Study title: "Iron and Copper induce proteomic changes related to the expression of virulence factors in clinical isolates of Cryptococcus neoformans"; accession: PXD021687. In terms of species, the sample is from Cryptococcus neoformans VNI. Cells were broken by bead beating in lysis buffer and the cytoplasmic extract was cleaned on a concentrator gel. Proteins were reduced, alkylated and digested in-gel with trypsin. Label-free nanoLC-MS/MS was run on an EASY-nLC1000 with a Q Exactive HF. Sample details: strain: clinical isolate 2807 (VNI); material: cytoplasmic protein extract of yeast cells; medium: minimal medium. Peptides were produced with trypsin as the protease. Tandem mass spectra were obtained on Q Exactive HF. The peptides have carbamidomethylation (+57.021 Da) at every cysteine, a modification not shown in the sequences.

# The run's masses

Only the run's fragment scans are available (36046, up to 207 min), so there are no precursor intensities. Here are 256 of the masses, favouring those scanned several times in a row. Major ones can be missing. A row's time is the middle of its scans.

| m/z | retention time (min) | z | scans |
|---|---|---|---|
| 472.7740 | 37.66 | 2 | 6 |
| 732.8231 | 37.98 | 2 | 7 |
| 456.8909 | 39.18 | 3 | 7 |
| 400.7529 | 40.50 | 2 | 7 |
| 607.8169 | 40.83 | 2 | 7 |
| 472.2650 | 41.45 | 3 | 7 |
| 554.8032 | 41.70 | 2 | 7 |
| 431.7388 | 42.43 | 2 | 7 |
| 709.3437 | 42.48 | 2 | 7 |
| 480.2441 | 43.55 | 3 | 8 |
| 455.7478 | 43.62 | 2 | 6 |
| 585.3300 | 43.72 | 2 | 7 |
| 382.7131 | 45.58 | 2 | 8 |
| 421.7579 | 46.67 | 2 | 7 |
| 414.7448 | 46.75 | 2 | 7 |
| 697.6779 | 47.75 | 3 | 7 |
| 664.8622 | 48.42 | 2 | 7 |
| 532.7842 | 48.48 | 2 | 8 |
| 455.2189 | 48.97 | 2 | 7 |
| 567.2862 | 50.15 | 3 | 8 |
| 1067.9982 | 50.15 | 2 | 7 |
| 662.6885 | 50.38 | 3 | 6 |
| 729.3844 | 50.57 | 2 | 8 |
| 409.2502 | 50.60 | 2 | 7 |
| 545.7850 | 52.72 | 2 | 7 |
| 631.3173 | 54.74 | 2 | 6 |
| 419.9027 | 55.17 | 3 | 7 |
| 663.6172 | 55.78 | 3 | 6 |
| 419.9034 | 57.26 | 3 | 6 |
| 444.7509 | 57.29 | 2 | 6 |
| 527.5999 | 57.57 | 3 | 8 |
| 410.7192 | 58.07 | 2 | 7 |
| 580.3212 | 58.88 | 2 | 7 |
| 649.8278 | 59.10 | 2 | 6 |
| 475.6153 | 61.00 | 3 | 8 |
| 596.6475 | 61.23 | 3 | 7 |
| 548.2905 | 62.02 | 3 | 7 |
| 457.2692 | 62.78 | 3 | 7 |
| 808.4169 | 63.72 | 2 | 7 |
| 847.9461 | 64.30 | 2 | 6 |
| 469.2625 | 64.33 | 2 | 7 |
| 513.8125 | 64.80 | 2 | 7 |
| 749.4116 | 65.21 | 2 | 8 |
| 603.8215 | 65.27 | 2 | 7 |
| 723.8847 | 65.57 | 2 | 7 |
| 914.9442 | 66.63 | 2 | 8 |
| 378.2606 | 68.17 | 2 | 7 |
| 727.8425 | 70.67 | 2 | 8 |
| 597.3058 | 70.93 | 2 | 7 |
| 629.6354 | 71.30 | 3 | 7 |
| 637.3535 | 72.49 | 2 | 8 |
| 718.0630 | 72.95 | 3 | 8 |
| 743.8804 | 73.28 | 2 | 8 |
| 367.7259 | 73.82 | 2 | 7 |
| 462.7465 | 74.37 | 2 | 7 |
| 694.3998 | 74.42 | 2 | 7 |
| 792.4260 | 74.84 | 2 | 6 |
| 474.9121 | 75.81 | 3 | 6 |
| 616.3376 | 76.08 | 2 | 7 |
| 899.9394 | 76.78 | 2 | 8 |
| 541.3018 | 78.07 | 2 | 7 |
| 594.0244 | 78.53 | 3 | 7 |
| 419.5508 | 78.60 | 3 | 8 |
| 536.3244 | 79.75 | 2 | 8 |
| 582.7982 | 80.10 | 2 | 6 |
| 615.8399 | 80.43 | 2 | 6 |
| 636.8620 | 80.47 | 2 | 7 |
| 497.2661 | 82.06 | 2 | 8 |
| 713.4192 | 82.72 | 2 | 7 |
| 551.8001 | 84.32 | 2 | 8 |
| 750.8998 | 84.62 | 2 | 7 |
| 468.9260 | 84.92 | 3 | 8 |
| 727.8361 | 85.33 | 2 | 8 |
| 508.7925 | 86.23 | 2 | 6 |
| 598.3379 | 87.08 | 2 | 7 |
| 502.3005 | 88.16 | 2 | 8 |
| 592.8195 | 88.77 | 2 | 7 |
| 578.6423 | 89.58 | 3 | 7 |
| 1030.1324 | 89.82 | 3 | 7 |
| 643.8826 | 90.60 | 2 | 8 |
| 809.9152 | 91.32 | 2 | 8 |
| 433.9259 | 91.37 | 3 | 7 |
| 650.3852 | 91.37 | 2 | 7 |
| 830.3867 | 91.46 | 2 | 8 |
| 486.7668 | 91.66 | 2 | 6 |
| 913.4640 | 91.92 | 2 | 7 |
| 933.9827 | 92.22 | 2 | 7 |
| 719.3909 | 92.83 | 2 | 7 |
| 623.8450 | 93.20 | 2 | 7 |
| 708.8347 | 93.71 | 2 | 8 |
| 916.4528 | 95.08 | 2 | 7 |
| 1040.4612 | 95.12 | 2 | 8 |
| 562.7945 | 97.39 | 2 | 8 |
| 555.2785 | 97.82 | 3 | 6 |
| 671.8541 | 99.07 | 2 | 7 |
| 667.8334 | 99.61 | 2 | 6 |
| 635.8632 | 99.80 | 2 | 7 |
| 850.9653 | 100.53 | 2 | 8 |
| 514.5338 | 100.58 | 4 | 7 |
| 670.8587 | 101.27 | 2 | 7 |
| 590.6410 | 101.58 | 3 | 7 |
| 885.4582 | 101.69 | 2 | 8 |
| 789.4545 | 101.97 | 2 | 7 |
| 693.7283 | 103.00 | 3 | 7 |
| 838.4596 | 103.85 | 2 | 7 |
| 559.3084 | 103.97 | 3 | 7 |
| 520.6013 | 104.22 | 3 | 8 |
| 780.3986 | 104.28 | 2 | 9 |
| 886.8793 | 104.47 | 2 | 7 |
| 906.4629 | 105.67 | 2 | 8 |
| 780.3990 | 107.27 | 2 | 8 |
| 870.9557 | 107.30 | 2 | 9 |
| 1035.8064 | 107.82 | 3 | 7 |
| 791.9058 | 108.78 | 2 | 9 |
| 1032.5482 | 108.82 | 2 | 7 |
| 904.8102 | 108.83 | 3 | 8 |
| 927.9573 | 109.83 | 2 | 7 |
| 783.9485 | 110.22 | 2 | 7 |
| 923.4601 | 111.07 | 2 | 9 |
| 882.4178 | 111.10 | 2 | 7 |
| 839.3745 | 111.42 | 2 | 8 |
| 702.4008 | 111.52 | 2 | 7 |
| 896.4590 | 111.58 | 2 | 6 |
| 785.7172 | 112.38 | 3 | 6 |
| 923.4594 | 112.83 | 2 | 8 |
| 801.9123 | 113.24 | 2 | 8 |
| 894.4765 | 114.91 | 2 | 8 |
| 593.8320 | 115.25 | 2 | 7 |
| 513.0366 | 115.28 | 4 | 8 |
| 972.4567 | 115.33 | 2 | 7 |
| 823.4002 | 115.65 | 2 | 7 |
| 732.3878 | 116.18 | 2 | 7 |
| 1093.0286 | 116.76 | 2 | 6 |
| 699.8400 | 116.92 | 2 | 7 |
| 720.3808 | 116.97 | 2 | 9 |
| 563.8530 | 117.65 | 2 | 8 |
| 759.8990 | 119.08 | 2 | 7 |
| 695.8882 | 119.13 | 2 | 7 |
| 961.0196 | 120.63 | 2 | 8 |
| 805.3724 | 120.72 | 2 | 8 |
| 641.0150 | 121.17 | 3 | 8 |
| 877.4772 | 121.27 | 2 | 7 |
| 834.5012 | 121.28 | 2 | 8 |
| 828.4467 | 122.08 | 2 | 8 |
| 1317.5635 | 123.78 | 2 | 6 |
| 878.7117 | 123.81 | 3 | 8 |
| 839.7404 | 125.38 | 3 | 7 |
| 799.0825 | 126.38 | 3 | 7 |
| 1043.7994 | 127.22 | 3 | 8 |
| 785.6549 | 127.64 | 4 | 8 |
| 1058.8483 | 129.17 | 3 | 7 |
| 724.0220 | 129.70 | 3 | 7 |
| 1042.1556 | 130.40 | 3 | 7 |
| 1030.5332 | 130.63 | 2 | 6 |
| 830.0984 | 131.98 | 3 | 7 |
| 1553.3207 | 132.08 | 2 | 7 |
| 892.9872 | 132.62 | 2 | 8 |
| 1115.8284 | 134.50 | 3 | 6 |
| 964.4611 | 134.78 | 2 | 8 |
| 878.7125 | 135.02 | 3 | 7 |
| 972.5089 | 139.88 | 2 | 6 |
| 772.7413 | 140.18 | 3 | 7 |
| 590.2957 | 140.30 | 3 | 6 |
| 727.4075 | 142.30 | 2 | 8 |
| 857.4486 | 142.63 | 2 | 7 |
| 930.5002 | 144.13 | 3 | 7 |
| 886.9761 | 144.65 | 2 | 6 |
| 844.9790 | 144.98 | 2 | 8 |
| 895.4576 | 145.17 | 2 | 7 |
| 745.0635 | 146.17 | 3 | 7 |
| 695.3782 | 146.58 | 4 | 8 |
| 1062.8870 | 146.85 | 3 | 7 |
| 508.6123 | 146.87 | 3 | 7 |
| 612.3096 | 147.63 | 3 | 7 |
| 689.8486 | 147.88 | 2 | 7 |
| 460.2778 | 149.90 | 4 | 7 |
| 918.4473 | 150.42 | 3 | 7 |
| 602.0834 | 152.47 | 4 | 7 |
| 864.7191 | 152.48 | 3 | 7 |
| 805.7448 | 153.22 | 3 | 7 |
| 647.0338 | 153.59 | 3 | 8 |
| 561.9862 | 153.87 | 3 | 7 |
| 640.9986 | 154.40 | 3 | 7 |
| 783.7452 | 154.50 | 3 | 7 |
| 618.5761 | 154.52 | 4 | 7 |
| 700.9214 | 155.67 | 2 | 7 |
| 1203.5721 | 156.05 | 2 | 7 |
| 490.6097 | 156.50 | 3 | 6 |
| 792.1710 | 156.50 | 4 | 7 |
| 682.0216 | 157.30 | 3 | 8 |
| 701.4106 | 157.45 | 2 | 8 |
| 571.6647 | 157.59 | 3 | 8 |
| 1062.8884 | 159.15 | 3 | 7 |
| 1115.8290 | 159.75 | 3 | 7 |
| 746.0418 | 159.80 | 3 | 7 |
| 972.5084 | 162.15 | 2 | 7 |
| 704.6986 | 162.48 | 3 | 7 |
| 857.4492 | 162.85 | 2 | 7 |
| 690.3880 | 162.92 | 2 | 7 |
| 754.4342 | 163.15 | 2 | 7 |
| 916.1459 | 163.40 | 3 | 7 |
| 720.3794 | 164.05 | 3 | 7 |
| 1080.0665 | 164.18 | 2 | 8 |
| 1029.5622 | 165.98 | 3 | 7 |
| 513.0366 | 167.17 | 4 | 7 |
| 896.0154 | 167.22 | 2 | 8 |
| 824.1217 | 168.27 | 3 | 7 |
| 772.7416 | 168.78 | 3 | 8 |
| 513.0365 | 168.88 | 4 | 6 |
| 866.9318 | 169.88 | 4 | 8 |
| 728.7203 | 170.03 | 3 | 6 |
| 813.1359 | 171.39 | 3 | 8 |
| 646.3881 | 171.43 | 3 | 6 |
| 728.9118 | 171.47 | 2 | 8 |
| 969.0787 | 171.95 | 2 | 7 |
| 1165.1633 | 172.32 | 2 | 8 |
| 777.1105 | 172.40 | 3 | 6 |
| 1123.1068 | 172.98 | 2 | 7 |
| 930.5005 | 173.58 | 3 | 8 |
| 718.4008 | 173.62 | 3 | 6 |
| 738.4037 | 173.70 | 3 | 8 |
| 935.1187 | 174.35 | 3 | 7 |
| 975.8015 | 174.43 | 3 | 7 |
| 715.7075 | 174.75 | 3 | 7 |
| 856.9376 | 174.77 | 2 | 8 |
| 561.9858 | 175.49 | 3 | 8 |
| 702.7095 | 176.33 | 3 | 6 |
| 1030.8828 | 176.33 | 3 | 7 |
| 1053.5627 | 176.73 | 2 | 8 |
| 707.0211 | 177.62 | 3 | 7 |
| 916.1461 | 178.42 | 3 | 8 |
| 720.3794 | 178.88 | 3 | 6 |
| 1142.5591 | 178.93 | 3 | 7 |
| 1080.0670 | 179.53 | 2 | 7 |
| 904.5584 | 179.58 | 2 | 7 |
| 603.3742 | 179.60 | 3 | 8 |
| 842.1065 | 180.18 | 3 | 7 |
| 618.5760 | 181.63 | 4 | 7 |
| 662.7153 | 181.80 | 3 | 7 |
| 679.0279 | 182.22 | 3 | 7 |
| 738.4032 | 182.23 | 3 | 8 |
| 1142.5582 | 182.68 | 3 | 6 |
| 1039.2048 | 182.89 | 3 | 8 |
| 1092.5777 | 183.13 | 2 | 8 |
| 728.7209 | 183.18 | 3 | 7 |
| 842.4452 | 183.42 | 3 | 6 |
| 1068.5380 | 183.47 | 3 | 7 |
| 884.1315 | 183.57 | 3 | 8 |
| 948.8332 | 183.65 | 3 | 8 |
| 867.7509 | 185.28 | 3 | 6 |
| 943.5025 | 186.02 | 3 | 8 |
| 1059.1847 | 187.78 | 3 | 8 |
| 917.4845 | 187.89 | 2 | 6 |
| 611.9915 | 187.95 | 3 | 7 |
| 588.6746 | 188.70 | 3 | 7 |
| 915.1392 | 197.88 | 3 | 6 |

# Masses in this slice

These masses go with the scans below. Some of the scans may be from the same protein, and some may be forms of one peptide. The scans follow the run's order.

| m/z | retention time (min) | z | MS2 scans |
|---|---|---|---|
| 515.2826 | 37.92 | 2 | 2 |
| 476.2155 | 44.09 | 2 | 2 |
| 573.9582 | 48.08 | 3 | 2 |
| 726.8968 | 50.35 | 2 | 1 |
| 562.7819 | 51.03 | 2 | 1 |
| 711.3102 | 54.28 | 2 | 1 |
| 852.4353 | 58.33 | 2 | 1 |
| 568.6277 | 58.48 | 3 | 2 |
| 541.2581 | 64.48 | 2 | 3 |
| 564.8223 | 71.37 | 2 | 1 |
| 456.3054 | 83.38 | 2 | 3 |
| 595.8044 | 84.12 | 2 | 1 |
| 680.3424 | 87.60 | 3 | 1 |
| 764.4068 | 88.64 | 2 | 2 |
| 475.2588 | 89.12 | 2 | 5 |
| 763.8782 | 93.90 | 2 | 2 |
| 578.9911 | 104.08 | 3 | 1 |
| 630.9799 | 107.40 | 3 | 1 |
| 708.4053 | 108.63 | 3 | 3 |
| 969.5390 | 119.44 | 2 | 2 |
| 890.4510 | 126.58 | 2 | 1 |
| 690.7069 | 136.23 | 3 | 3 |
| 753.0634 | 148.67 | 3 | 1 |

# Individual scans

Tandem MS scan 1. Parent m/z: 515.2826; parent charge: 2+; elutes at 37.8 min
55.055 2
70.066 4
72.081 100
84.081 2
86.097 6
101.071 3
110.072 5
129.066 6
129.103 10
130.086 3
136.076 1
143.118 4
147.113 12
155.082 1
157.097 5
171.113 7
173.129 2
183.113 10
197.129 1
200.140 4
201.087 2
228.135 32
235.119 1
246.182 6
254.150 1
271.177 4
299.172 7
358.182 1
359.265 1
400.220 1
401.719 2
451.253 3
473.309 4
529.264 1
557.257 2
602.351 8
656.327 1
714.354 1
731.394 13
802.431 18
Assigned peaks: y1 +K = 147.113 | y2 +V = 246.182 | y3 +I = 359.265 | y4 +N = 473.309 | y5 +E = 602.351 | y6 +E = 731.394 | y7 +A = 802.431 | y7²⁺ = 401.719 | y8²⁺ +V = 451.253 | b2 +AG = 129.066 | b3 +V = 228.135 | b4 +A = 299.172 | b6 +EE = 557.257 | y1-H2O = 129.103 | y1-NH3 = 130.086 | a2 = 101.071 | a3 = 200.140 | a4 = 271.177 | a6 = 529.264 | internal VA-CO = 143.118 | internal GV = 157.097 | internal VA = 171.113 | internal AE = 201.087 | immonium V = 72.081 | immonium K-NH3 = 84.081 | immonium L/I = 86.097
Call: AGVAEENIVK, probability 0.99

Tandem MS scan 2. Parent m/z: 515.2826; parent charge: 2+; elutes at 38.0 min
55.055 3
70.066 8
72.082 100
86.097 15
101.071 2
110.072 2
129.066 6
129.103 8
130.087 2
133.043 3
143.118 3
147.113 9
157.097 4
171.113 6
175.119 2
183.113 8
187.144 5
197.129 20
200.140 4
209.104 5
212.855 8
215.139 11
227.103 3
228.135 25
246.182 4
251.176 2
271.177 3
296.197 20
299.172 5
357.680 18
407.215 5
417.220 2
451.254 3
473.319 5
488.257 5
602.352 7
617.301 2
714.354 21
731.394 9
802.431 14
The same precursor as scan 1 and at about the same time. Shared peaks include that scan's b3, b4, y1, y2, y5, y6, y7 and y8²⁺.
Assigned peaks: y1 +K = 147.113 | y2 +V = 246.182 | y5 +ENI = 602.352 | y6 +E = 731.394 | y7 +A = 802.431 | y8²⁺ +V = 451.254 | b2 +AG = 129.066 | b3 +V = 228.135 | b4 +A = 299.172 | y1-H2O = 129.103 | y1-NH3 = 130.087 | a2 = 101.071 | a3 = 200.140 | a4 = 271.177 | internal VA-CO = 143.118 | internal GV = 157.097 | internal VA = 171.113 | immonium V = 72.082 | immonium L/I = 86.097
Call: AGVAEENIVK, probability 0.99

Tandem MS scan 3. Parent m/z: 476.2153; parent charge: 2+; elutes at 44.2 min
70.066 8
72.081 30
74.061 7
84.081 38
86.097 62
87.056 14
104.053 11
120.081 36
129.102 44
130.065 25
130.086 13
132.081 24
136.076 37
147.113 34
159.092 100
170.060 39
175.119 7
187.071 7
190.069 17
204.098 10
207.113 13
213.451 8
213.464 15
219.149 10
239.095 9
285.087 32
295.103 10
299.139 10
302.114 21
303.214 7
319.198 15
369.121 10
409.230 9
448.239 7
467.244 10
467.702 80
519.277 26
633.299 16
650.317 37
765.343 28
Assigned peaks: y1 +K = 147.113 | y3 +TA = 319.198 | y4 +E = 448.239 | y5 +A = 519.277 | y6 +M = 650.317 | y7 +D = 765.343 | b2 +WD = 302.114 | y1-H2O = 129.102 | y1-NH3 = 130.086 | precursor-NH3²⁺ = 467.702 | immonium T = 74.061 | immonium K-NH3 = 84.081 | immonium M = 104.053 | immonium W = 159.092
Call: WDMAETAK, probability 0.99

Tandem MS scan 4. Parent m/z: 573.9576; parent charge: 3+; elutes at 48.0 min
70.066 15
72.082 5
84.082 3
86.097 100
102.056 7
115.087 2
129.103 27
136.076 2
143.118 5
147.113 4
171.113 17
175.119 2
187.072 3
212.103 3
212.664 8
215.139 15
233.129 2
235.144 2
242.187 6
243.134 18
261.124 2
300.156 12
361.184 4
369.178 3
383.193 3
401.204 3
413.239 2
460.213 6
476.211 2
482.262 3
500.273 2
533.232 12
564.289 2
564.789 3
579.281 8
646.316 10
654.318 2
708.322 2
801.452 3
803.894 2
Assigned peaks: y1 +K = 147.113 | y5 = 579.281 | y6 +E = 708.322 | y8²⁺ +PN = 460.213 | y11²⁺ +KPY = 654.318 | y14²⁺ +GEL = 803.894 | b2 +LG = 171.113 | b3 +E = 300.156 | b4 +L = 413.239 | b7 +KPY = 801.452 | y1-H2O = 129.103 | y9-NH3²⁺ = 533.232 | a2 = 143.118 | internal GE = 187.072 | internal PN = 212.103 | internal EL-CO = 215.139 | internal PY-CO = 233.129 | internal LK = 242.187 | internal EL = 243.134 | internal PY = 261.124 | immonium P = 70.066 | immonium V = 72.082 | immonium K-NH3 = 84.082 | immonium L/I = 86.097 | immonium E = 102.056 | immonium Y = 136.076
Call: LGELKPYPNEGEM(+15.99)VK, probability 0.99

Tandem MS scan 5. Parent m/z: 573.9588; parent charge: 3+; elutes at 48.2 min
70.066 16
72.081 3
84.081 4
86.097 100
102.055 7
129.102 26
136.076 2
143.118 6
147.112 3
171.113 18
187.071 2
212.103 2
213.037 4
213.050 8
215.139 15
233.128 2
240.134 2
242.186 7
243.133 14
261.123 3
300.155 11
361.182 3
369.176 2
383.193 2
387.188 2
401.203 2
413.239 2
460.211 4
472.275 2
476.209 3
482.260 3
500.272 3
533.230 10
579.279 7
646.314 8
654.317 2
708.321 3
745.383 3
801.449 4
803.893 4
The same precursor as scan 4 and at about the same time. The peaks in common include that scan's b4, b7, y1, y5, y6, y8²⁺, y11²⁺ and y14²⁺.
Assigned peaks: y1 +K = 147.112 | y5 = 579.279 | y6 +E = 708.321 | y8²⁺ +PN = 460.211 | y11²⁺ +KPY = 654.317 | y14²⁺ +GEL = 803.893 | b2 +LG = 171.113 | b3 +E = 300.155 | b4 +L = 413.239 | b7 +KPY = 801.449 | y1-H2O = 129.102 | y9-NH3²⁺ = 533.230 | a2 = 143.118 | internal GE = 187.071 | internal PN = 212.103 | internal EL-CO = 215.139 | internal PY-CO = 233.128 | internal LK = 242.186 | internal EL = 243.133 | internal PY = 261.123 | immonium P = 70.066 | immonium V = 72.081 | immonium K-NH3 = 84.081 | immonium L/I = 86.097 | immonium E = 102.055 | immonium Y = 136.076
Call: LGELKPYPNEGEM(+15.99)VK, probability 0.99

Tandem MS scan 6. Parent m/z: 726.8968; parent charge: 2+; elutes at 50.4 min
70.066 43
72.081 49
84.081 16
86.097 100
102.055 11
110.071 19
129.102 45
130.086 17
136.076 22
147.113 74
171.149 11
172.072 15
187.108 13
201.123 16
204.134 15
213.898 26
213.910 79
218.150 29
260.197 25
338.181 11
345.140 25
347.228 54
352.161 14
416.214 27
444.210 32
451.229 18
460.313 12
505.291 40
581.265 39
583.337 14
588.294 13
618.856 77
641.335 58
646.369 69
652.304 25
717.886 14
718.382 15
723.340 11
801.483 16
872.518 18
Assigned peaks: y1 +K = 147.113 | y2 +I = 260.197 | y3 +S = 347.228 | y4 +I = 460.313 | y8 = 801.483 | y9 +A = 872.518 | y10²⁺ +H = 505.291 | y12²⁺ +GV = 583.337 | y13²⁺ +A = 618.856 | b4 = 345.140 | b5 +V = 444.210 | b6 +H = 581.265 | b7 +A = 652.304 | b8 +A = 723.340 | y1-H2O = 129.102 | y1-NH3 = 130.086 | b13-H2O²⁺ = 588.294 | a5 = 416.214 | precursor-H2O²⁺ = 717.886 | precursor-NH3²⁺ = 718.382 | internal GN = 172.072 | internal IS = 201.123 | immonium V = 72.081 | immonium K-NH3 = 84.081 | immonium L/I = 86.097 | immonium H = 110.071
Call: TDAGVHAAGNVISIK, probability 0.99

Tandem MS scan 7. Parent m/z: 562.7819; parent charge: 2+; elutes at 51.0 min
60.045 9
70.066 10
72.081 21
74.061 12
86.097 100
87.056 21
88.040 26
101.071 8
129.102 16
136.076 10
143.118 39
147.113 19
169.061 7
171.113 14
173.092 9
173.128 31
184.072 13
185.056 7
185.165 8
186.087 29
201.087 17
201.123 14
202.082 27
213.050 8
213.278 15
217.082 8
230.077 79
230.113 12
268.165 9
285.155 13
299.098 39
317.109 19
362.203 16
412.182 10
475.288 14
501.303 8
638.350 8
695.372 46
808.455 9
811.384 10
Assigned peaks: y1 +K = 147.113 | y3 +NT = 362.203 | y4 +L = 475.288 | y5 +Y = 638.350 | y6 +G = 695.372 | y7 +L = 808.455 | b2 +ND = 230.077 | b3 +S = 317.109 | y1-H2O = 129.102 | b2-NH3 = 213.050 | b3-H2O = 299.098 | b4-H2O = 412.182 | a1 = 87.056 | a2 = 202.082 | internal LG-CO = 143.118 | internal LG = 171.113 | internal SL-CO = 173.128 | internal SL = 201.123 | immonium S = 60.045 | immonium T = 74.061 | immonium L/I = 86.097 | immonium D = 88.040 | immonium Y = 136.076
Call: NDSLGYLNTK, probability 0.99

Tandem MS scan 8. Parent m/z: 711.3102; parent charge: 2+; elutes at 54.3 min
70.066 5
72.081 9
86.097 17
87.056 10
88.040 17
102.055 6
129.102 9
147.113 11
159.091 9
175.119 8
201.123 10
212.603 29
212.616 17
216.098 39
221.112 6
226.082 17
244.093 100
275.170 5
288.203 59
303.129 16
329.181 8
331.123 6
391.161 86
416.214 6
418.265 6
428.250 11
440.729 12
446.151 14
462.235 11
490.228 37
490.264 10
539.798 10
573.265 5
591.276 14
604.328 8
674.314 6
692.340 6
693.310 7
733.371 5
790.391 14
Assigned peaks: y1 +K = 147.113 | y4 +TGL = 418.265 | y6 +GE = 604.328 | y7 +E = 733.371 | y8 +G = 790.391 | b2 +NE = 244.093 | b3 +S = 331.123 | b4 +D = 446.151 | y1-H2O = 129.102 | b2-H2O = 226.082 | a1 = 87.056 | a2 = 216.098 | a3 = 303.129 | immonium L/I = 86.097 | immonium D = 88.040 | immonium E = 102.055 | immonium W = 159.091
Call: NESDWGEGETGLK, probability 0.99

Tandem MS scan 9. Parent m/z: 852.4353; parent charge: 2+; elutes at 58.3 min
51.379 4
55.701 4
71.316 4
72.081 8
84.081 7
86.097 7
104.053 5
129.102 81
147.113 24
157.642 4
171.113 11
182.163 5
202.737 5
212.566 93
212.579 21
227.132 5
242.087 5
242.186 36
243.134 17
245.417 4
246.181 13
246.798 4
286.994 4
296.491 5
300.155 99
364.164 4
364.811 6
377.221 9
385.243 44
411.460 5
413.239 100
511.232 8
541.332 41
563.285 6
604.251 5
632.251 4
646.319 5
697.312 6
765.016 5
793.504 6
Compared with scan 4, this peptide measures about 15.99 Da lighter. The peaks in common include that scan's b2, b3, b4 and y1. Shifted by that mass, divided by the ion's charge: scan 4's y5 to 563.285, y11²⁺ to 646.319.
Assigned peaks: y1 +K = 147.113 | y2 +V = 246.181 | y3 +M = 377.221 | y5 +GE = 563.285 | y11²⁺ = 646.319 | b2 +LG = 171.113 | b3 +E = 300.155 | b4 +L = 413.239 | b5 +K = 541.332 | y1-H2O = 129.102 | a4 = 385.243 | internal LK = 242.186 | internal EL = 243.134 | immonium V = 72.081 | immonium K-NH3 = 84.081 | immonium L/I = 86.097 | immonium M = 104.053
Call: LGELKPYPNEGEMVK, probability 0.99

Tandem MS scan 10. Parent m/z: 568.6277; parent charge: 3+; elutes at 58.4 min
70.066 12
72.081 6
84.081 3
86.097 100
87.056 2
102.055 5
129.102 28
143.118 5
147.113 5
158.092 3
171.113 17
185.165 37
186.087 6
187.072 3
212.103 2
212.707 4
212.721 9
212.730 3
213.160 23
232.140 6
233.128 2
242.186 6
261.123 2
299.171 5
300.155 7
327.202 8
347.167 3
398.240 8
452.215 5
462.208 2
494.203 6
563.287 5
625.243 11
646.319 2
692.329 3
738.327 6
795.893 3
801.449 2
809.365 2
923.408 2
The same neutral mass as scan 9, at another charge and at about the same time. Recurring here: that scan's b2, b3, y1, y5 and y11²⁺.
Assigned peaks: y1 +K = 147.113 | y5 = 563.287 | y6 +E = 692.329 | y8²⁺ +PN = 452.215 | y11²⁺ +KPY = 646.319 | y14²⁺ +GEL = 795.893 | b2 +LG = 171.113 | b3 +E = 300.155 | b7 = 801.449 | y1-H2O = 129.102 | a2 = 143.118 | internal GE = 187.072 | internal PN = 212.103 | internal PY-CO = 233.128 | internal LK = 242.186 | internal PY = 261.123 | immonium P = 70.066 | immonium V = 72.081 | immonium K-NH3 = 84.081 | immonium L/I = 86.097 | immonium N = 87.056 | immonium E = 102.055
Call: LGELKPYPNEGEMVK, probability 0.99

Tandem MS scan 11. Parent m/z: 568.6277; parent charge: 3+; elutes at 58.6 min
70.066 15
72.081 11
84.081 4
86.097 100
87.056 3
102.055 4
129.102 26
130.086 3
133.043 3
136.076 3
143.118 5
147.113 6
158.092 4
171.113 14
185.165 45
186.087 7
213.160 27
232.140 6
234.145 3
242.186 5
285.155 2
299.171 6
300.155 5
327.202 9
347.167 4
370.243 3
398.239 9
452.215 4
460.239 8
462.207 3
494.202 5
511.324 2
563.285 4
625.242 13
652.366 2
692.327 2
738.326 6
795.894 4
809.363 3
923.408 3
The same precursor as scan 10 and at about the same time. Shared peaks include that scan's b2, b3, y1, y5, y6, y8²⁺ and y14²⁺.
Assigned peaks: y1 +K = 147.113 | y5 = 563.285 | y6 +E = 692.327 | y8²⁺ +PN = 452.215 | y14²⁺ = 795.894 | b2 +LG = 171.113 | b3 +E = 300.155 | y1-H2O = 129.102 | y1-NH3 = 130.086 | a2 = 143.118 | internal LK = 242.186 | immonium P = 70.066 | immonium V = 72.081 | immonium K-NH3 = 84.081 | immonium L/I = 86.097 | immonium N = 87.056 | immonium E = 102.055 | immonium Y = 136.076
Call: LGELKPYPNEGEMVK, probability 0.99

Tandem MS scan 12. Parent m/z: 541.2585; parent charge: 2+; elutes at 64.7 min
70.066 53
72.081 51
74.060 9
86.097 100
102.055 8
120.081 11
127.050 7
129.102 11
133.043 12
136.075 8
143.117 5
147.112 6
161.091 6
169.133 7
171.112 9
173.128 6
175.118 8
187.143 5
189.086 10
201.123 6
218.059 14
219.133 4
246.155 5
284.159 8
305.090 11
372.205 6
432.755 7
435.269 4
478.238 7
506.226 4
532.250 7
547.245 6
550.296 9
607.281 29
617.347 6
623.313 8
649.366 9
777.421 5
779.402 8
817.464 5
Assigned peaks: y1 +R = 175.118 | y3 +LF = 435.269 | y4 +D = 550.296 | y5 +V = 649.366 | y7 +GA = 777.421 | b2 +CG = 218.059 | b3 +S = 305.090 | a1 = 133.043 | precursor-H2O²⁺ = 532.250 | internal AV-CO = 143.117 | internal AV = 171.112 | immonium V = 72.081 | immonium L/I = 86.097 | immonium F = 120.081
Call: CGSGAVDLFR, probability 0.99

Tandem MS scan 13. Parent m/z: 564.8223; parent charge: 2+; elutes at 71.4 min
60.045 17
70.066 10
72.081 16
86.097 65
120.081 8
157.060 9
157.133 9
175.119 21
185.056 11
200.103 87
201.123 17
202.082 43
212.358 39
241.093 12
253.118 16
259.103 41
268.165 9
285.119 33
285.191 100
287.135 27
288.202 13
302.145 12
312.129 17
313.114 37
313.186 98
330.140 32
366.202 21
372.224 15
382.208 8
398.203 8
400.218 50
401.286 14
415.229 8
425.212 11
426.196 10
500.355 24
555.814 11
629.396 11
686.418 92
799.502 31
Assigned peaks: y1 +R = 175.119 | y2 +I = 288.202 | y3 +L = 401.286 | y4 +V = 500.355 | y5 +E = 629.396 | y6 +G = 686.418 | y7 +L = 799.502 | b2 +SN = 202.082 | b3 +G = 259.103 | b4 +A = 330.140 | b2-NH3 = 185.056 | b3-H2O = 241.093 | b4-H2O = 312.129 | b4-NH3 = 313.114 | b5-H2O = 425.212 | b5-NH3 = 426.196 | a1 = 60.045 | a4 = 302.145 | precursor-H2O²⁺ = 555.814 | immonium V = 72.081 | immonium L/I = 86.097
Call: SNGALGEVLIR, probability 0.99

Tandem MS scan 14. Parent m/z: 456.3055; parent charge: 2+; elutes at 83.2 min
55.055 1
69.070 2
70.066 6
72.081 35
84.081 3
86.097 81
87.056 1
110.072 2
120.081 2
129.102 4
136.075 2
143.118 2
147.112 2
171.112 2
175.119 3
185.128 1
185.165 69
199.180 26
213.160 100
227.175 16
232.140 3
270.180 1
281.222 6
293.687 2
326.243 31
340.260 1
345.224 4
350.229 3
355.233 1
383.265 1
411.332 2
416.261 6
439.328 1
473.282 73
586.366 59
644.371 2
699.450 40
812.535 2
Assigned peaks: y1 +R = 175.119 | y2 +G = 232.140 | y3 +L = 345.224 | y4 +A = 416.261 | y5 +G = 473.282 | y6 +I = 586.366 | y6²⁺ = 293.687 | y7 +I = 699.450 | y7²⁺ = 350.229 | y8 +L = 812.535 | b2 +VL = 213.160 | b3 +I = 326.243 | b4 +I = 439.328 | a2 = 185.165 | a4 = 411.332 | internal IG-CO = 143.118 | internal IG = 171.112 | internal AL = 185.128 | internal LI-CO = 199.180 | internal LI = 227.175 | internal LII = 340.260 | internal IIGA = 355.233 | immonium V = 72.081 | immonium L/I = 86.097
Call: VLIIGALGR, probability 0.99

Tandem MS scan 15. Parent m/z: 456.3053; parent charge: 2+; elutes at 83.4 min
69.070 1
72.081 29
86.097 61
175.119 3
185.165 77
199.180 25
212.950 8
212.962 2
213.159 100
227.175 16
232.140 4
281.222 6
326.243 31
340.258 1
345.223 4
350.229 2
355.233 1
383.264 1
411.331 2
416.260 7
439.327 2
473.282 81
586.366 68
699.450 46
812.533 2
Same precursor as scan 14 and at about the same time. Recurring here: scan 14's y2, y3, y4, y5, y6, y7, y7²⁺ and y8.
Assigned peaks: y1 +R = 175.119 | y2 +G = 232.140 | y3 +L = 345.223 | y4 +A = 416.260 | y5 +G = 473.282 | y6 +I = 586.366 | y7 +I = 699.450 | y7²⁺ = 350.229 | y8 +L = 812.533 | b2 +VL = 213.159 | b3 +I = 326.243 | b4 +I = 439.327 | a2 = 185.165 | a4 = 411.331 | internal LI-CO = 199.180 | internal LI = 227.175 | internal LII = 340.258 | internal IIGA = 355.233 | immonium V = 72.081 | immonium L/I = 86.097
Call: VLIIGALGR, probability 0.99

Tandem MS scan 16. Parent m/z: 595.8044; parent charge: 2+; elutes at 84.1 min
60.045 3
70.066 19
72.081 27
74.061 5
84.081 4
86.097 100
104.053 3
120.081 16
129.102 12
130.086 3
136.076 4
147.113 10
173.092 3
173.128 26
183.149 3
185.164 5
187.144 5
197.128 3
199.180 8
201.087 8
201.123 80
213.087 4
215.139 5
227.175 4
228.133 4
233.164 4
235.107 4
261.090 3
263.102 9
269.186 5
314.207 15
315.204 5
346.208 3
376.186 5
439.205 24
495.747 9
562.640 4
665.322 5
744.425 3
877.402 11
Assigned peaks: y1 +K = 147.113 | y3 +AQ = 346.208 | y6 +FGD = 665.322 | y8 +PD = 877.402 | y8²⁺ = 439.205 | y9²⁺ +L = 495.747 | b2 +SL = 201.123 | b3 +L = 314.207 | y1-H2O = 129.102 | y1-NH3 = 130.086 | a1 = 60.045 | a2 = 173.128 | internal LL-CO = 199.180 | internal PD = 213.087 | internal LL = 227.175 | internal DF-CO = 235.107 | internal DF = 263.102 | immonium P = 70.066 | immonium K-NH3 = 84.081 | immonium L/I = 86.097 | immonium F = 120.081
Call: SLLPDFGDAQK, probability 0.99

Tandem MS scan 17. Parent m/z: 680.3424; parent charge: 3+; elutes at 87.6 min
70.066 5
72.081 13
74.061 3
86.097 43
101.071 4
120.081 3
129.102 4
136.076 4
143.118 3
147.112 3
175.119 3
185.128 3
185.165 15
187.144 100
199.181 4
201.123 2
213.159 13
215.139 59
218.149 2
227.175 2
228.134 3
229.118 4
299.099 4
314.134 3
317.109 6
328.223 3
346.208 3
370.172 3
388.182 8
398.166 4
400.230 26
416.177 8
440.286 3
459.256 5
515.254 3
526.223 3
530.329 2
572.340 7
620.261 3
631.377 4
Assigned peaks: y1 +R = 175.119 | y3 +PQ = 400.230 | y4 +D = 515.254 | b2 +TL = 215.139 | b3 +L = 328.223 | a1 = 74.061 | a2 = 187.144 | internal LL-CO = 199.181 | internal LD-CO = 201.123 | internal LL = 227.175 | internal LD = 229.118 | immonium P = 70.066 | immonium V = 72.081 | immonium L/I = 86.097 | immonium Q = 101.071 | immonium F = 120.081 | immonium Y = 136.076
Call: TLLDSNFDVYVEKDPQR, probability 0.90
Probably mixed in: DGSGVGAALTALQAK, 2+, precursor 679.87. Ions: y1 = 147.112 | y2 = 218.149 | b4 = 317.109 | y3 = 346.208 | b5 = 416.177 | y5 = 530.329 | y6 = 631.377

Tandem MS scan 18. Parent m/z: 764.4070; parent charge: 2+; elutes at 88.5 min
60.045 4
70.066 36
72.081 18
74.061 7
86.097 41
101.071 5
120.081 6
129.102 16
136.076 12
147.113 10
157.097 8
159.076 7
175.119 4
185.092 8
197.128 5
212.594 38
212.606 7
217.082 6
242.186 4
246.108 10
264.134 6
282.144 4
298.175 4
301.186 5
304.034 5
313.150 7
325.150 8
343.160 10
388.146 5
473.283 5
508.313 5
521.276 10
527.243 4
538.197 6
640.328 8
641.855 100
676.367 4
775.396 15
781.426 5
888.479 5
Assigned peaks: y1 +K = 147.113 | y3 +GP = 301.186 | y7 = 775.396 | y8 +L = 888.479 | y12²⁺ = 641.855 | b2 +TG = 159.076 | b3 +S = 246.108 | b4 +P = 343.160 | b6 +PS = 527.243 | b7 +L = 640.328 | y1-H2O = 129.102 | y13-H2O²⁺ = 676.367 | b4-H2O = 325.150 | a1 = 74.061 | internal SP-CO = 157.097 | internal SP = 185.092 | internal SPP-H2O = 264.134 | internal SPP = 282.144 | internal PSL = 298.175 | internal PPSLL = 508.313 | immonium S = 60.045 | immonium P = 70.066 | immonium L/I = 86.097 | immonium F = 120.081
Call: TGSPPSLLPETFGPK, probability 0.99

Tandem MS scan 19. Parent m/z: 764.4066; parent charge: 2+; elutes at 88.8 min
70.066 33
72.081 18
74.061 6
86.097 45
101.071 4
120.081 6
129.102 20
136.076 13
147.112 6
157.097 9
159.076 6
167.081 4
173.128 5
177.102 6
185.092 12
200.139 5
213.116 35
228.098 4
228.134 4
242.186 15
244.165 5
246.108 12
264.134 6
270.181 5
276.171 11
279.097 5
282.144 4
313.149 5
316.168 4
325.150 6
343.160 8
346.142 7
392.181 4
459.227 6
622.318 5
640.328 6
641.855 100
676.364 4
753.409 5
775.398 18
Same precursor as scan 18 and at about the same time. The peaks in common include that scan's b2, b3, b4, b7, y1, y7 and y12²⁺.
Assigned peaks: y1 +K = 147.112 | y2 +P = 244.165 | y7 = 775.398 | y12²⁺ = 641.855 | b2 +TG = 159.076 | b3 +S = 246.108 | b4 +P = 343.160 | b7 +PSL = 640.328 | b8 +L = 753.409 | y1-H2O = 129.102 | y13-H2O²⁺ = 676.364 | b3-H2O = 228.098 | b4-H2O = 325.150 | b7-H2O = 622.318 | a1 = 74.061 | internal SP-CO = 157.097 | internal SP-H2O = 167.081 | internal SP = 185.092 | internal SPP-H2O = 264.134 | internal SPP = 282.144 | immonium P = 70.066 | immonium L/I = 86.097 | immonium F = 120.081
Call: TGSPPSLLPETFGPK, probability 0.99

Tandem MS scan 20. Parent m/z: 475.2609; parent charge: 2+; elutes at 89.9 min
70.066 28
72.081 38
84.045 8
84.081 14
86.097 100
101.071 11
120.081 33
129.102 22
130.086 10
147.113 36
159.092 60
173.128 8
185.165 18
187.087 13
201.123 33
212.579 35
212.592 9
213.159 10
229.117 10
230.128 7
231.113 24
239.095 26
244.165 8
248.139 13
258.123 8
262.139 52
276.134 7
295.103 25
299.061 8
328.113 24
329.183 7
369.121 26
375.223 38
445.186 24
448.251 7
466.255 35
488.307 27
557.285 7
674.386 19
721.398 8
Assigned peaks: y1 +K = 147.113 | y2 +D = 262.139 | y3 +I = 375.223 | y4 +L = 488.307 | y5 +W = 674.386 | b2 +QF = 276.134 | y1-H2O = 129.102 | y1-NH3 = 130.086 | y5-NH3²⁺ = 329.183 | b2-H2O = 258.123 | b3-NH3 = 445.186 | b4-H2O = 557.285 | a1 = 101.071 | a2 = 248.139 | precursor-H2O²⁺ = 466.255 | internal ID-CO = 201.123 | internal ID = 229.117 | immonium Q-NH3 = 84.045 | immonium K-NH3 = 84.081 | immonium L/I = 86.097 | immonium F = 120.081 | immonium W = 159.092
Call: QFWLIDK, probability 0.99

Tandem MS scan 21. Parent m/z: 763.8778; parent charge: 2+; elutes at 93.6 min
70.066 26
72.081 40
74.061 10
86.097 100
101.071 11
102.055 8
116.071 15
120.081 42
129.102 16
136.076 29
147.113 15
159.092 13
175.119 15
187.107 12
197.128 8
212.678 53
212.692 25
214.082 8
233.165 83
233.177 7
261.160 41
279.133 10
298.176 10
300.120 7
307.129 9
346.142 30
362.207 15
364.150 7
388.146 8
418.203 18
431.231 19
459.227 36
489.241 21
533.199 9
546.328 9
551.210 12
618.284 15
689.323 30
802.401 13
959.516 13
Assigned peaks: y1 +R = 175.119 | y4 +GAD = 418.203 | y5 +A = 489.241 | y6 +E = 618.284 | y7 +A = 689.323 | y8 +I = 802.401 | b2 +FI = 261.160 | b3 +T = 362.207 | b4-H2O = 431.231 | a2 = 233.165 | internal SEF-H2O = 346.142 | internal SEF = 364.150 | immonium T = 74.061 | immonium L/I = 86.097 | immonium E = 102.055 | immonium F = 120.081
Call: FITSEFIAEAGADR, probability 0.99

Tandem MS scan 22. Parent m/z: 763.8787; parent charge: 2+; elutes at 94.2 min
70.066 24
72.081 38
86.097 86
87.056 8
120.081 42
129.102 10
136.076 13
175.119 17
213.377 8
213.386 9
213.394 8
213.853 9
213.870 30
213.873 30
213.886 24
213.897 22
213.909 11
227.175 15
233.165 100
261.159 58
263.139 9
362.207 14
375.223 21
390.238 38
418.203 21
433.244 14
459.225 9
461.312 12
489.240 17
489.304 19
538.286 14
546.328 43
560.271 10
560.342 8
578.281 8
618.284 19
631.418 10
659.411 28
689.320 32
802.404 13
The same precursor as scan 21. Shared peaks include that scan's b2, b3, y1, y4, y5, y6, y7 and y8.
Assigned peaks: y1 +R = 175.119 | y4 +GAD = 418.203 | y5 +A = 489.240 | y6 +E = 618.284 | y7 +A = 689.320 | y8 +I = 802.404 | b2 +FI = 261.159 | b3 +T = 362.207 | b5 +SE = 578.281 | b5-H2O = 560.271 | a2 = 233.165 | immonium L/I = 86.097 | immonium F = 120.081
Call: FITSEFIAEAGADR, probability 0.99

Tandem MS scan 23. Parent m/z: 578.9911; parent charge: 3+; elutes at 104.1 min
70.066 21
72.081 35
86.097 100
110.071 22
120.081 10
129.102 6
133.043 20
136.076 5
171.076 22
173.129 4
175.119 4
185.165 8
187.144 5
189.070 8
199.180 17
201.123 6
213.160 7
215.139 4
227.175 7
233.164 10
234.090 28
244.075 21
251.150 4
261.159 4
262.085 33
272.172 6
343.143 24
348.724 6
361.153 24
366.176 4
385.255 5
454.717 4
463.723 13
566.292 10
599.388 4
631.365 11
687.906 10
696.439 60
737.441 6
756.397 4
Assigned peaks: y1 +R = 175.119 | y2 +P = 272.172 | y3 +L = 385.255 | y5 +TL = 599.388 | y6 +P = 696.439 | y6²⁺ = 348.724 | y11²⁺ = 631.365 | y12²⁺ +I = 687.906 | y13²⁺ +V = 737.441 | b2 +CT = 262.085 | b3 +V = 361.153 | b8²⁺ = 463.723 | b2-H2O = 244.075 | b3-H2O = 343.143 | b8-H2O²⁺ = 454.717 | a1 = 133.043 | a2 = 234.090 | internal TV-CO = 173.129 | internal VI-CO = 185.165 | internal TL-CO = 187.144 | internal LL-CO = 199.180 | internal TV = 201.123 | internal VI = 213.160 | internal TL = 215.139 | internal LL = 227.175 | internal HL = 251.150 | internal IDH = 366.176 | immonium P = 70.066 | immonium V = 72.081 | immonium L/I = 86.097 | immonium H = 110.071
Call: CTVISIDHLPTLLPR, probability 0.99

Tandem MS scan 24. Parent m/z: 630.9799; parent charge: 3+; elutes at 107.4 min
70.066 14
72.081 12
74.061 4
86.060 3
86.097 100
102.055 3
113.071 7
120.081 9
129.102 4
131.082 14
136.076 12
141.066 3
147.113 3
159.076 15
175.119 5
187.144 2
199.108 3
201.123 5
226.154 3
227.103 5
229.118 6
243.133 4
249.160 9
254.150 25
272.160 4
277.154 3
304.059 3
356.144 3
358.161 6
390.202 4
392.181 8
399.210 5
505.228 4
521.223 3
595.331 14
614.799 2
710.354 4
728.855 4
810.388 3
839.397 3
Assigned peaks: y1 +R = 175.119 | y3 +SH = 399.210 | y5 +PV = 595.331 | y6 +D = 710.354 | y7 +E = 839.397 | y10²⁺ +EFL = 614.799 | y12²⁺ +DL = 728.855 | y13²⁺ +Y = 810.388 | b2 +GT = 159.076 | b3 +L = 272.160 | b2-H2O = 141.066 | b3-H2O = 254.150 | a2 = 131.082 | internal DL-CO = 201.123 | internal DL = 229.118 | internal LE = 243.133 | internal LY-CO = 249.160 | internal LY = 277.154 | internal DLE = 358.161 | internal LEF = 390.202 | internal LYD = 392.181 | internal DLEF = 505.228 | internal YDLE = 521.223 | immonium P = 70.066 | immonium V = 72.081 | immonium T = 74.061 | immonium L/I = 86.097 | immonium E = 102.055 | immonium F = 120.081 | immonium Y = 136.076
Call: GTLYDLEFLEDPVSHR, probability 0.99

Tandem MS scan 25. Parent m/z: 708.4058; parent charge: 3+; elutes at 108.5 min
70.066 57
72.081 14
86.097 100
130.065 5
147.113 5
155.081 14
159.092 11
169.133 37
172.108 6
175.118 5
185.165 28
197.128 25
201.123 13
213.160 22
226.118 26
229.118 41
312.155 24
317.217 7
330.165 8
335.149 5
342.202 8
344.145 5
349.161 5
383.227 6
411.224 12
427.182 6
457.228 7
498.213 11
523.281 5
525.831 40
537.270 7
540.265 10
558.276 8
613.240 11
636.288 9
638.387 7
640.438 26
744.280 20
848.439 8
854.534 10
Assigned peaks: y1 +K = 147.113 | y3 +GL = 317.217 | y6 +PII = 640.438 | y8 +DV = 854.534 | y10²⁺ +PV = 525.831 | y13²⁺ +PGA = 638.387 | b2 +IV = 213.160 | b7 = 848.439 | a2 = 185.165 | internal PG = 155.081 | internal VP-CO = 169.133 | internal VP = 197.128 | internal PGA = 226.118 | internal PVD = 312.155 | internal PHN = 349.161 | internal PVDV = 411.224 | internal PHNTW = 636.288 | immonium P = 70.066 | immonium V = 72.081 | immonium L/I = 86.097 | immonium W = 159.092
Call: IVPHNTWPGAPVDVPIIGLK, probability 0.90
Probably mixed in: IDLDTIMDYCR, 2+, precursor 707.82. Ions: y1 = 175.118 | b2 = 229.118 | y2 = 335.149 | b3 = 342.202 | b4 = 457.228 | y3 = 498.213 | b5 = 558.276 | y4 = 613.240 | y5 = 744.280

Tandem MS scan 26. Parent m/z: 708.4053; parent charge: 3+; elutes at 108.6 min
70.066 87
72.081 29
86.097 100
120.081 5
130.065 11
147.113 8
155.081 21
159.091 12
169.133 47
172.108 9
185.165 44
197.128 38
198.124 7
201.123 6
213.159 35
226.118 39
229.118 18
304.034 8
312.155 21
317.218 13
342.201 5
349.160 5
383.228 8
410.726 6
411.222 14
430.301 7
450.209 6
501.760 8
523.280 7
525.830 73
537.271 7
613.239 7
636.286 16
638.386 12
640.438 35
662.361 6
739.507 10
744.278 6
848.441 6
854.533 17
The same precursor as scan 25 and at about the same time. Recurring here: that scan's b2, b7, y1, y3, y6, y8, y10²⁺ and y13²⁺.
Assigned peaks: y1 +K = 147.113 | y3 +GL = 317.218 | y4 +I = 430.301 | y6 +PI = 640.438 | y7 +V = 739.507 | y8 +D = 854.533 | y10²⁺ +PV = 525.830 | y13²⁺ +PGA = 638.386 | b2 +IV = 213.159 | b6 = 662.361 | b7 +W = 848.441 | b9²⁺ +PG = 501.760 | a2 = 185.165 | internal PG = 155.081 | internal VP-CO = 169.133 | internal VP = 197.128 | internal PGA = 226.118 | internal PVD = 312.155 | internal PHN = 349.160 | internal PVDV = 411.222 | internal PHNT = 450.209 | internal PHNTW = 636.286 | immonium P = 70.066 | immonium V = 72.081 | immonium L/I = 86.097 | immonium W = 159.091
Call: IVPHNTWPGAPVDVPIIGLK, probability 0.99

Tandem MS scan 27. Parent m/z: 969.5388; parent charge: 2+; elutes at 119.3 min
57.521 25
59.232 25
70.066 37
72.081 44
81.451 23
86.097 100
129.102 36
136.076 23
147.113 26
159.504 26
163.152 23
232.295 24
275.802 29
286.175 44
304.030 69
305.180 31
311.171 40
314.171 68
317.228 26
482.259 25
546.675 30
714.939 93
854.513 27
Assigned peaks: y1 +K = 147.113 | y3 +TG = 305.180 | b3 +(+42.01)-SAI = 314.171 | b5 +AP = 482.259 | y1-H2O = 129.102 | a3 = 286.175 | internal PVN = 311.171 | immonium P = 70.066 | immonium V = 72.081 | immonium L/I = 86.097
Call: (+42.01)-SAIAPVNPKPFLQDLTGK, probability 0.60 / something unlisted, probability 0.40

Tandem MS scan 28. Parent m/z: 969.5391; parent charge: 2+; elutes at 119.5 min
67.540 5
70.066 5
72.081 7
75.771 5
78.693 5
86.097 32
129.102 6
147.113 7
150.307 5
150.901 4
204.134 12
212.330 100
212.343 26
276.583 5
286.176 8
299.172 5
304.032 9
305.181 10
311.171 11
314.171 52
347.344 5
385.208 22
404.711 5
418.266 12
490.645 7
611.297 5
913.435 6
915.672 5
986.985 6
Assigned peaks: y1 +K = 147.113 | y2 +G = 204.134 | y3 +T = 305.181 | y4 +L = 418.266 | b3 +(+42.01)-SAI = 314.171 | b4 +A = 385.208 | y1-H2O = 129.102 | a3 = 286.176 | internal PVN = 311.171 | immonium P = 70.066 | immonium V = 72.081 | immonium L/I = 86.097
Call: (+42.01)-SAIAPVNPKPFLQDLTGK, probability 0.90

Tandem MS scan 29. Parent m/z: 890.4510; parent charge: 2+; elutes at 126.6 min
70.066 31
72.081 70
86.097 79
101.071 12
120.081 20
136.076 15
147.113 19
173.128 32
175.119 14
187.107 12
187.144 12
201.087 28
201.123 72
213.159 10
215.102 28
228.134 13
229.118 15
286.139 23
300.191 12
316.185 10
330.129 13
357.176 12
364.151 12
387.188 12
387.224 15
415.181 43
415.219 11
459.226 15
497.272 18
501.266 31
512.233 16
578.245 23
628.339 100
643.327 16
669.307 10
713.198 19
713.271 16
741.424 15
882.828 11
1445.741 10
Assigned peaks: y1 +R = 175.119 | y5 = 628.339 | y6 +L = 741.424 | b2 +DV = 215.102 | b3 +A = 286.139 | b4 +E = 415.181 | b5 +Y = 578.245 | a2 = 187.107 | a4 = 387.188 | internal AE = 201.087 | internal DQI = 357.176 | internal AEY = 364.151 | immonium P = 70.066 | immonium V = 72.081 | immonium L/I = 86.097 | immonium Q = 101.071 | immonium F = 120.081 | immonium Y = 136.076
Call: DVAEYVNTFLPDQIR, probability 0.99

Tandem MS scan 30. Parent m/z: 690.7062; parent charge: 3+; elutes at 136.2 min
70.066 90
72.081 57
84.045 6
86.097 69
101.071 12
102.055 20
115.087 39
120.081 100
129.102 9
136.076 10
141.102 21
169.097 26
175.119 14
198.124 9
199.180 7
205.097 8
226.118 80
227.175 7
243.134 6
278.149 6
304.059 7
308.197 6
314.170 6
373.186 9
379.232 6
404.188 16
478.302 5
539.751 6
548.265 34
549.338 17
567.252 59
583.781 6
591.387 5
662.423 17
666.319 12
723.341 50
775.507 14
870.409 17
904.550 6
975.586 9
Assigned peaks: y1 +R = 175.119 | y3 +ND = 404.188 | y4 +Y = 567.252 | y5 +V = 666.319 | y6 +G = 723.341 | y7 +F = 870.409 | y9²⁺ +PQ = 548.265 | y10²⁺ +A = 583.781 | b2 +AP = 169.097 | b4 +PL = 379.232 | b6 +GL = 549.338 | b7 +L = 662.423 | b8 +L = 775.507 | b9 +E = 904.550 | b10 +A = 975.586 | y9-NH3²⁺ = 539.751 | a2 = 141.102 | internal PQ-CO = 198.124 | internal LL-CO = 199.180 | internal FG = 205.097 | internal PQ = 226.118 | internal LL = 227.175 | internal LE = 243.134 | internal PPL = 308.197 | internal LEA = 314.170 | internal PQF = 373.186 | internal PPLGL = 478.302 | internal PPLGLL = 591.387 | immonium P = 70.066 | immonium V = 72.081 | immonium E-H2O = 84.045 | immonium L/I = 86.097 | immonium Q = 101.071 | immonium E = 102.055 | immonium F = 120.081 | immonium Y = 136.076
Call: APPLGLLLEAPQFGVYNDR, probability 0.99

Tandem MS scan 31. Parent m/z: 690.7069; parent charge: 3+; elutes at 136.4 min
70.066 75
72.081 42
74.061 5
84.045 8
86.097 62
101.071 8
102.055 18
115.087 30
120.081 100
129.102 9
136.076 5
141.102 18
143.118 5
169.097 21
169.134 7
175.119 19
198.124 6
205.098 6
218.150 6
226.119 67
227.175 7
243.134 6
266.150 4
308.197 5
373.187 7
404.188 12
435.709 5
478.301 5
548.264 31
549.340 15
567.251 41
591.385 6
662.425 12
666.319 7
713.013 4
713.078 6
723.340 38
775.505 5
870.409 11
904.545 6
The same precursor as scan 30 and at about the same time. Shared peaks include that scan's b9, y1, y3, y4, y5, y6, y7 and y9²⁺.
Assigned peaks: y1 +R = 175.119 | y3 +ND = 404.188 | y4 +Y = 567.251 | y5 +V = 666.319 | y6 +G = 723.340 | y7 +F = 870.409 | y7²⁺ = 435.709 | y9²⁺ +PQ = 548.264 | b2 +AP = 169.097 | b3 +P = 266.150 | b6 +LGL = 549.340 | b7 +L = 662.425 | b8 +L = 775.505 | b9 +E = 904.545 | a2 = 141.102 | internal PQ-CO = 198.124 | internal FG = 205.098 | internal PQ = 226.119 | internal LL = 227.175 | internal LE = 243.134 | internal PPL = 308.197 | internal PQF = 373.187 | internal PPLGL = 478.301 | internal PPLGLL = 591.385 | immonium P = 70.066 | immonium V = 72.081 | immonium E-H2O = 84.045 | immonium L/I = 86.097 | immonium Q = 101.071 | immonium E = 102.055 | immonium F = 120.081 | immonium Y = 136.076
Call: APPLGLLLEAPQFGVYNDR, probability 0.99

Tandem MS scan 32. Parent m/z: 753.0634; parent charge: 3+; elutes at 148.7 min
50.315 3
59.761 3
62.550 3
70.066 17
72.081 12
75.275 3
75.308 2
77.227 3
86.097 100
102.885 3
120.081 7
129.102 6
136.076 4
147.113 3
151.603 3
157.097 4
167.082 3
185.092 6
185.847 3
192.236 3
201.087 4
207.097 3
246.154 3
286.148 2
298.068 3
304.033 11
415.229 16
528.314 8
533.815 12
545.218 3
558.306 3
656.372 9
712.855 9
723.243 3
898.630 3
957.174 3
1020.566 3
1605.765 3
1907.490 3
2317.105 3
Assigned peaks: y3 +PE(+14.02)R = 415.229 | y4 +L = 528.314 | y5 +Q = 656.372 | y9²⁺ = 533.815 | b2 +EA = 201.087 | b5 +SEQ = 545.218 | internal PS-CO = 157.097 | internal PS-H2O = 167.082 | internal PS = 185.092 | immonium P = 70.066 | immonium L/I = 86.097 | immonium F = 120.081
Call: EASEQFSADLLPSLLQLPE(+14.02)R, probability 0.40 / something unlisted, probability 0.60

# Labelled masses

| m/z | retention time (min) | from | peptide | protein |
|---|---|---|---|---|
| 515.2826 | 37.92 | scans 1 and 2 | AGVAEENIVK | Saccharopine dehydrogenase [NAD(+), L-lysine-forming] (J9VJI8) |
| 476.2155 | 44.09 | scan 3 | WDMAETAK | Saccharopine dehydrogenase [NAD(+), L-lysine-forming] (J9VJI8) |
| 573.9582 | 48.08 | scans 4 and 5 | LGELKPYPNEGEM(+15.99)VK | Saccharopine dehydrogenase [NAD(+), L-lysine-forming] (J9VJI8) |
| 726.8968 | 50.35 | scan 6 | TDAGVHAAGNVISIK | tRNA pseudouridine(38-40) synthase (J9VYS1) |
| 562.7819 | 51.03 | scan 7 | NDSLGYLNTK | tRNA pseudouridine(38-40) synthase (J9VYS1) |
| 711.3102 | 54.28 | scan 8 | NESDWGEGETGLK | Malate dehydrogenase (Oxaloacetate-decarboxylating) (J9VRH6) |
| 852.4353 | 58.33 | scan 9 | LGELKPYPNEGEMVK | Saccharopine dehydrogenase [NAD(+), L-lysine-forming] (J9VJI8) |
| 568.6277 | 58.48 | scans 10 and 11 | LGELKPYPNEGEMVK | Saccharopine dehydrogenase [NAD(+), L-lysine-forming] (J9VJI8) |
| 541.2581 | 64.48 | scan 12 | CGSGAVDLFR | Saccharopine dehydrogenase [NAD(+), L-lysine-forming] (J9VJI8) |
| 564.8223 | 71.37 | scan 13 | SNGALGEVLIR | Sm protein F (J9VTB9) |
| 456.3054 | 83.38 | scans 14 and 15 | VLIIGALGR | Saccharopine dehydrogenase [NAD(+), L-lysine-forming] (J9VJI8) |
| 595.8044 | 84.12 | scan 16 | SLLPDFGDAQK | Malate dehydrogenase (Oxaloacetate-decarboxylating) (J9VRH6) |
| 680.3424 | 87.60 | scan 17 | TLLDSNFDVYVEKDPQR | Saccharopine dehydrogenase [NAD(+), L-lysine-forming] (J9VJI8) |
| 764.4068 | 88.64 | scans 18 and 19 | TGSPPSLLPETFGPK | tRNA pseudouridine(38-40) synthase (J9VYS1) |
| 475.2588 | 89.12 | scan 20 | QFWLIDK | Malate dehydrogenase (Oxaloacetate-decarboxylating) (J9VRH6) |
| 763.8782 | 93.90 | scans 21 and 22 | FITSEFIAEAGADR | Saccharopine dehydrogenase [NAD(+), L-lysine-forming] (J9VJI8) |
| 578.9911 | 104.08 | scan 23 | CTVISIDHLPTLLPR | Saccharopine dehydrogenase [NAD(+), L-lysine-forming] (J9VJI8) |
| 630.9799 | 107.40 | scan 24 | GTLYDLEFLEDPVSHR | Saccharopine dehydrogenase [NAD(+), L-lysine-forming] (J9VJI8) |
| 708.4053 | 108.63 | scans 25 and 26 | IVPHNTWPGAPVDVPIIGLK | Saccharopine dehydrogenase [NAD(+), L-lysine-forming] (J9VJI8) |
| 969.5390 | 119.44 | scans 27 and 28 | (+42.01)-SAIAPVNPKPFLQDLTGK | Sm protein F (J9VTB9) |
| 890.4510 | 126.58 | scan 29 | DVAEYVNTFLPDQIR | tRNA pseudouridine(38-40) synthase (J9VYS1) |
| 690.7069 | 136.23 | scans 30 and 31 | APPLGLLLEAPQFGVYNDR | tRNA pseudouridine(38-40) synthase (J9VYS1) |
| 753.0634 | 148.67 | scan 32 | EASEQFSADLLPSLLQLPE(+14.02)R (only a guess) | Saccharopine dehydrogenase [NAD(+), L-lysine-forming] (J9VJI8), if the peptide is right |

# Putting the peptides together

- Scans 1, 2, 3, 4, 5, 9, 10, 11, 12, 14, 15, 17, 21, 22, 23, 24, 25 and 26: 10 peptides of Saccharopine dehydrogenase [NAD(+), L-lysine-forming] (CNAG_06849, J9VJI8). These scans cover residues 43-59, 73-92, 130-145, 178-192, 210-228, 230-247, 273-286 and 330-344 of its 395 residues. Scan 32 may belong here too.
- Scans 6, 7, 18, 19, 29, 30 and 31: 5 peptides of tRNA pseudouridine(38-40) synthase (CNAG_06353, J9VYS1). These scans cover residues 182-196, 209-223, 399-413, 420-438 and 496-505 of its 560 residues.
- Scans 8, 16 and 20: 3 peptides of Malate dehydrogenase (Oxaloacetate-decarboxylating) (CNAG_04326, J9VRH6). These scans cover residues 344-350, 374-386 and 522-532 of its 587 residues.
- Scans 13 and 28: 2 peptides of Sm protein F (CNAG_01198, J9VTB9). These scans cover residues 2-19 and 57-67 of its 87 residues. Scan 27 may belong here too.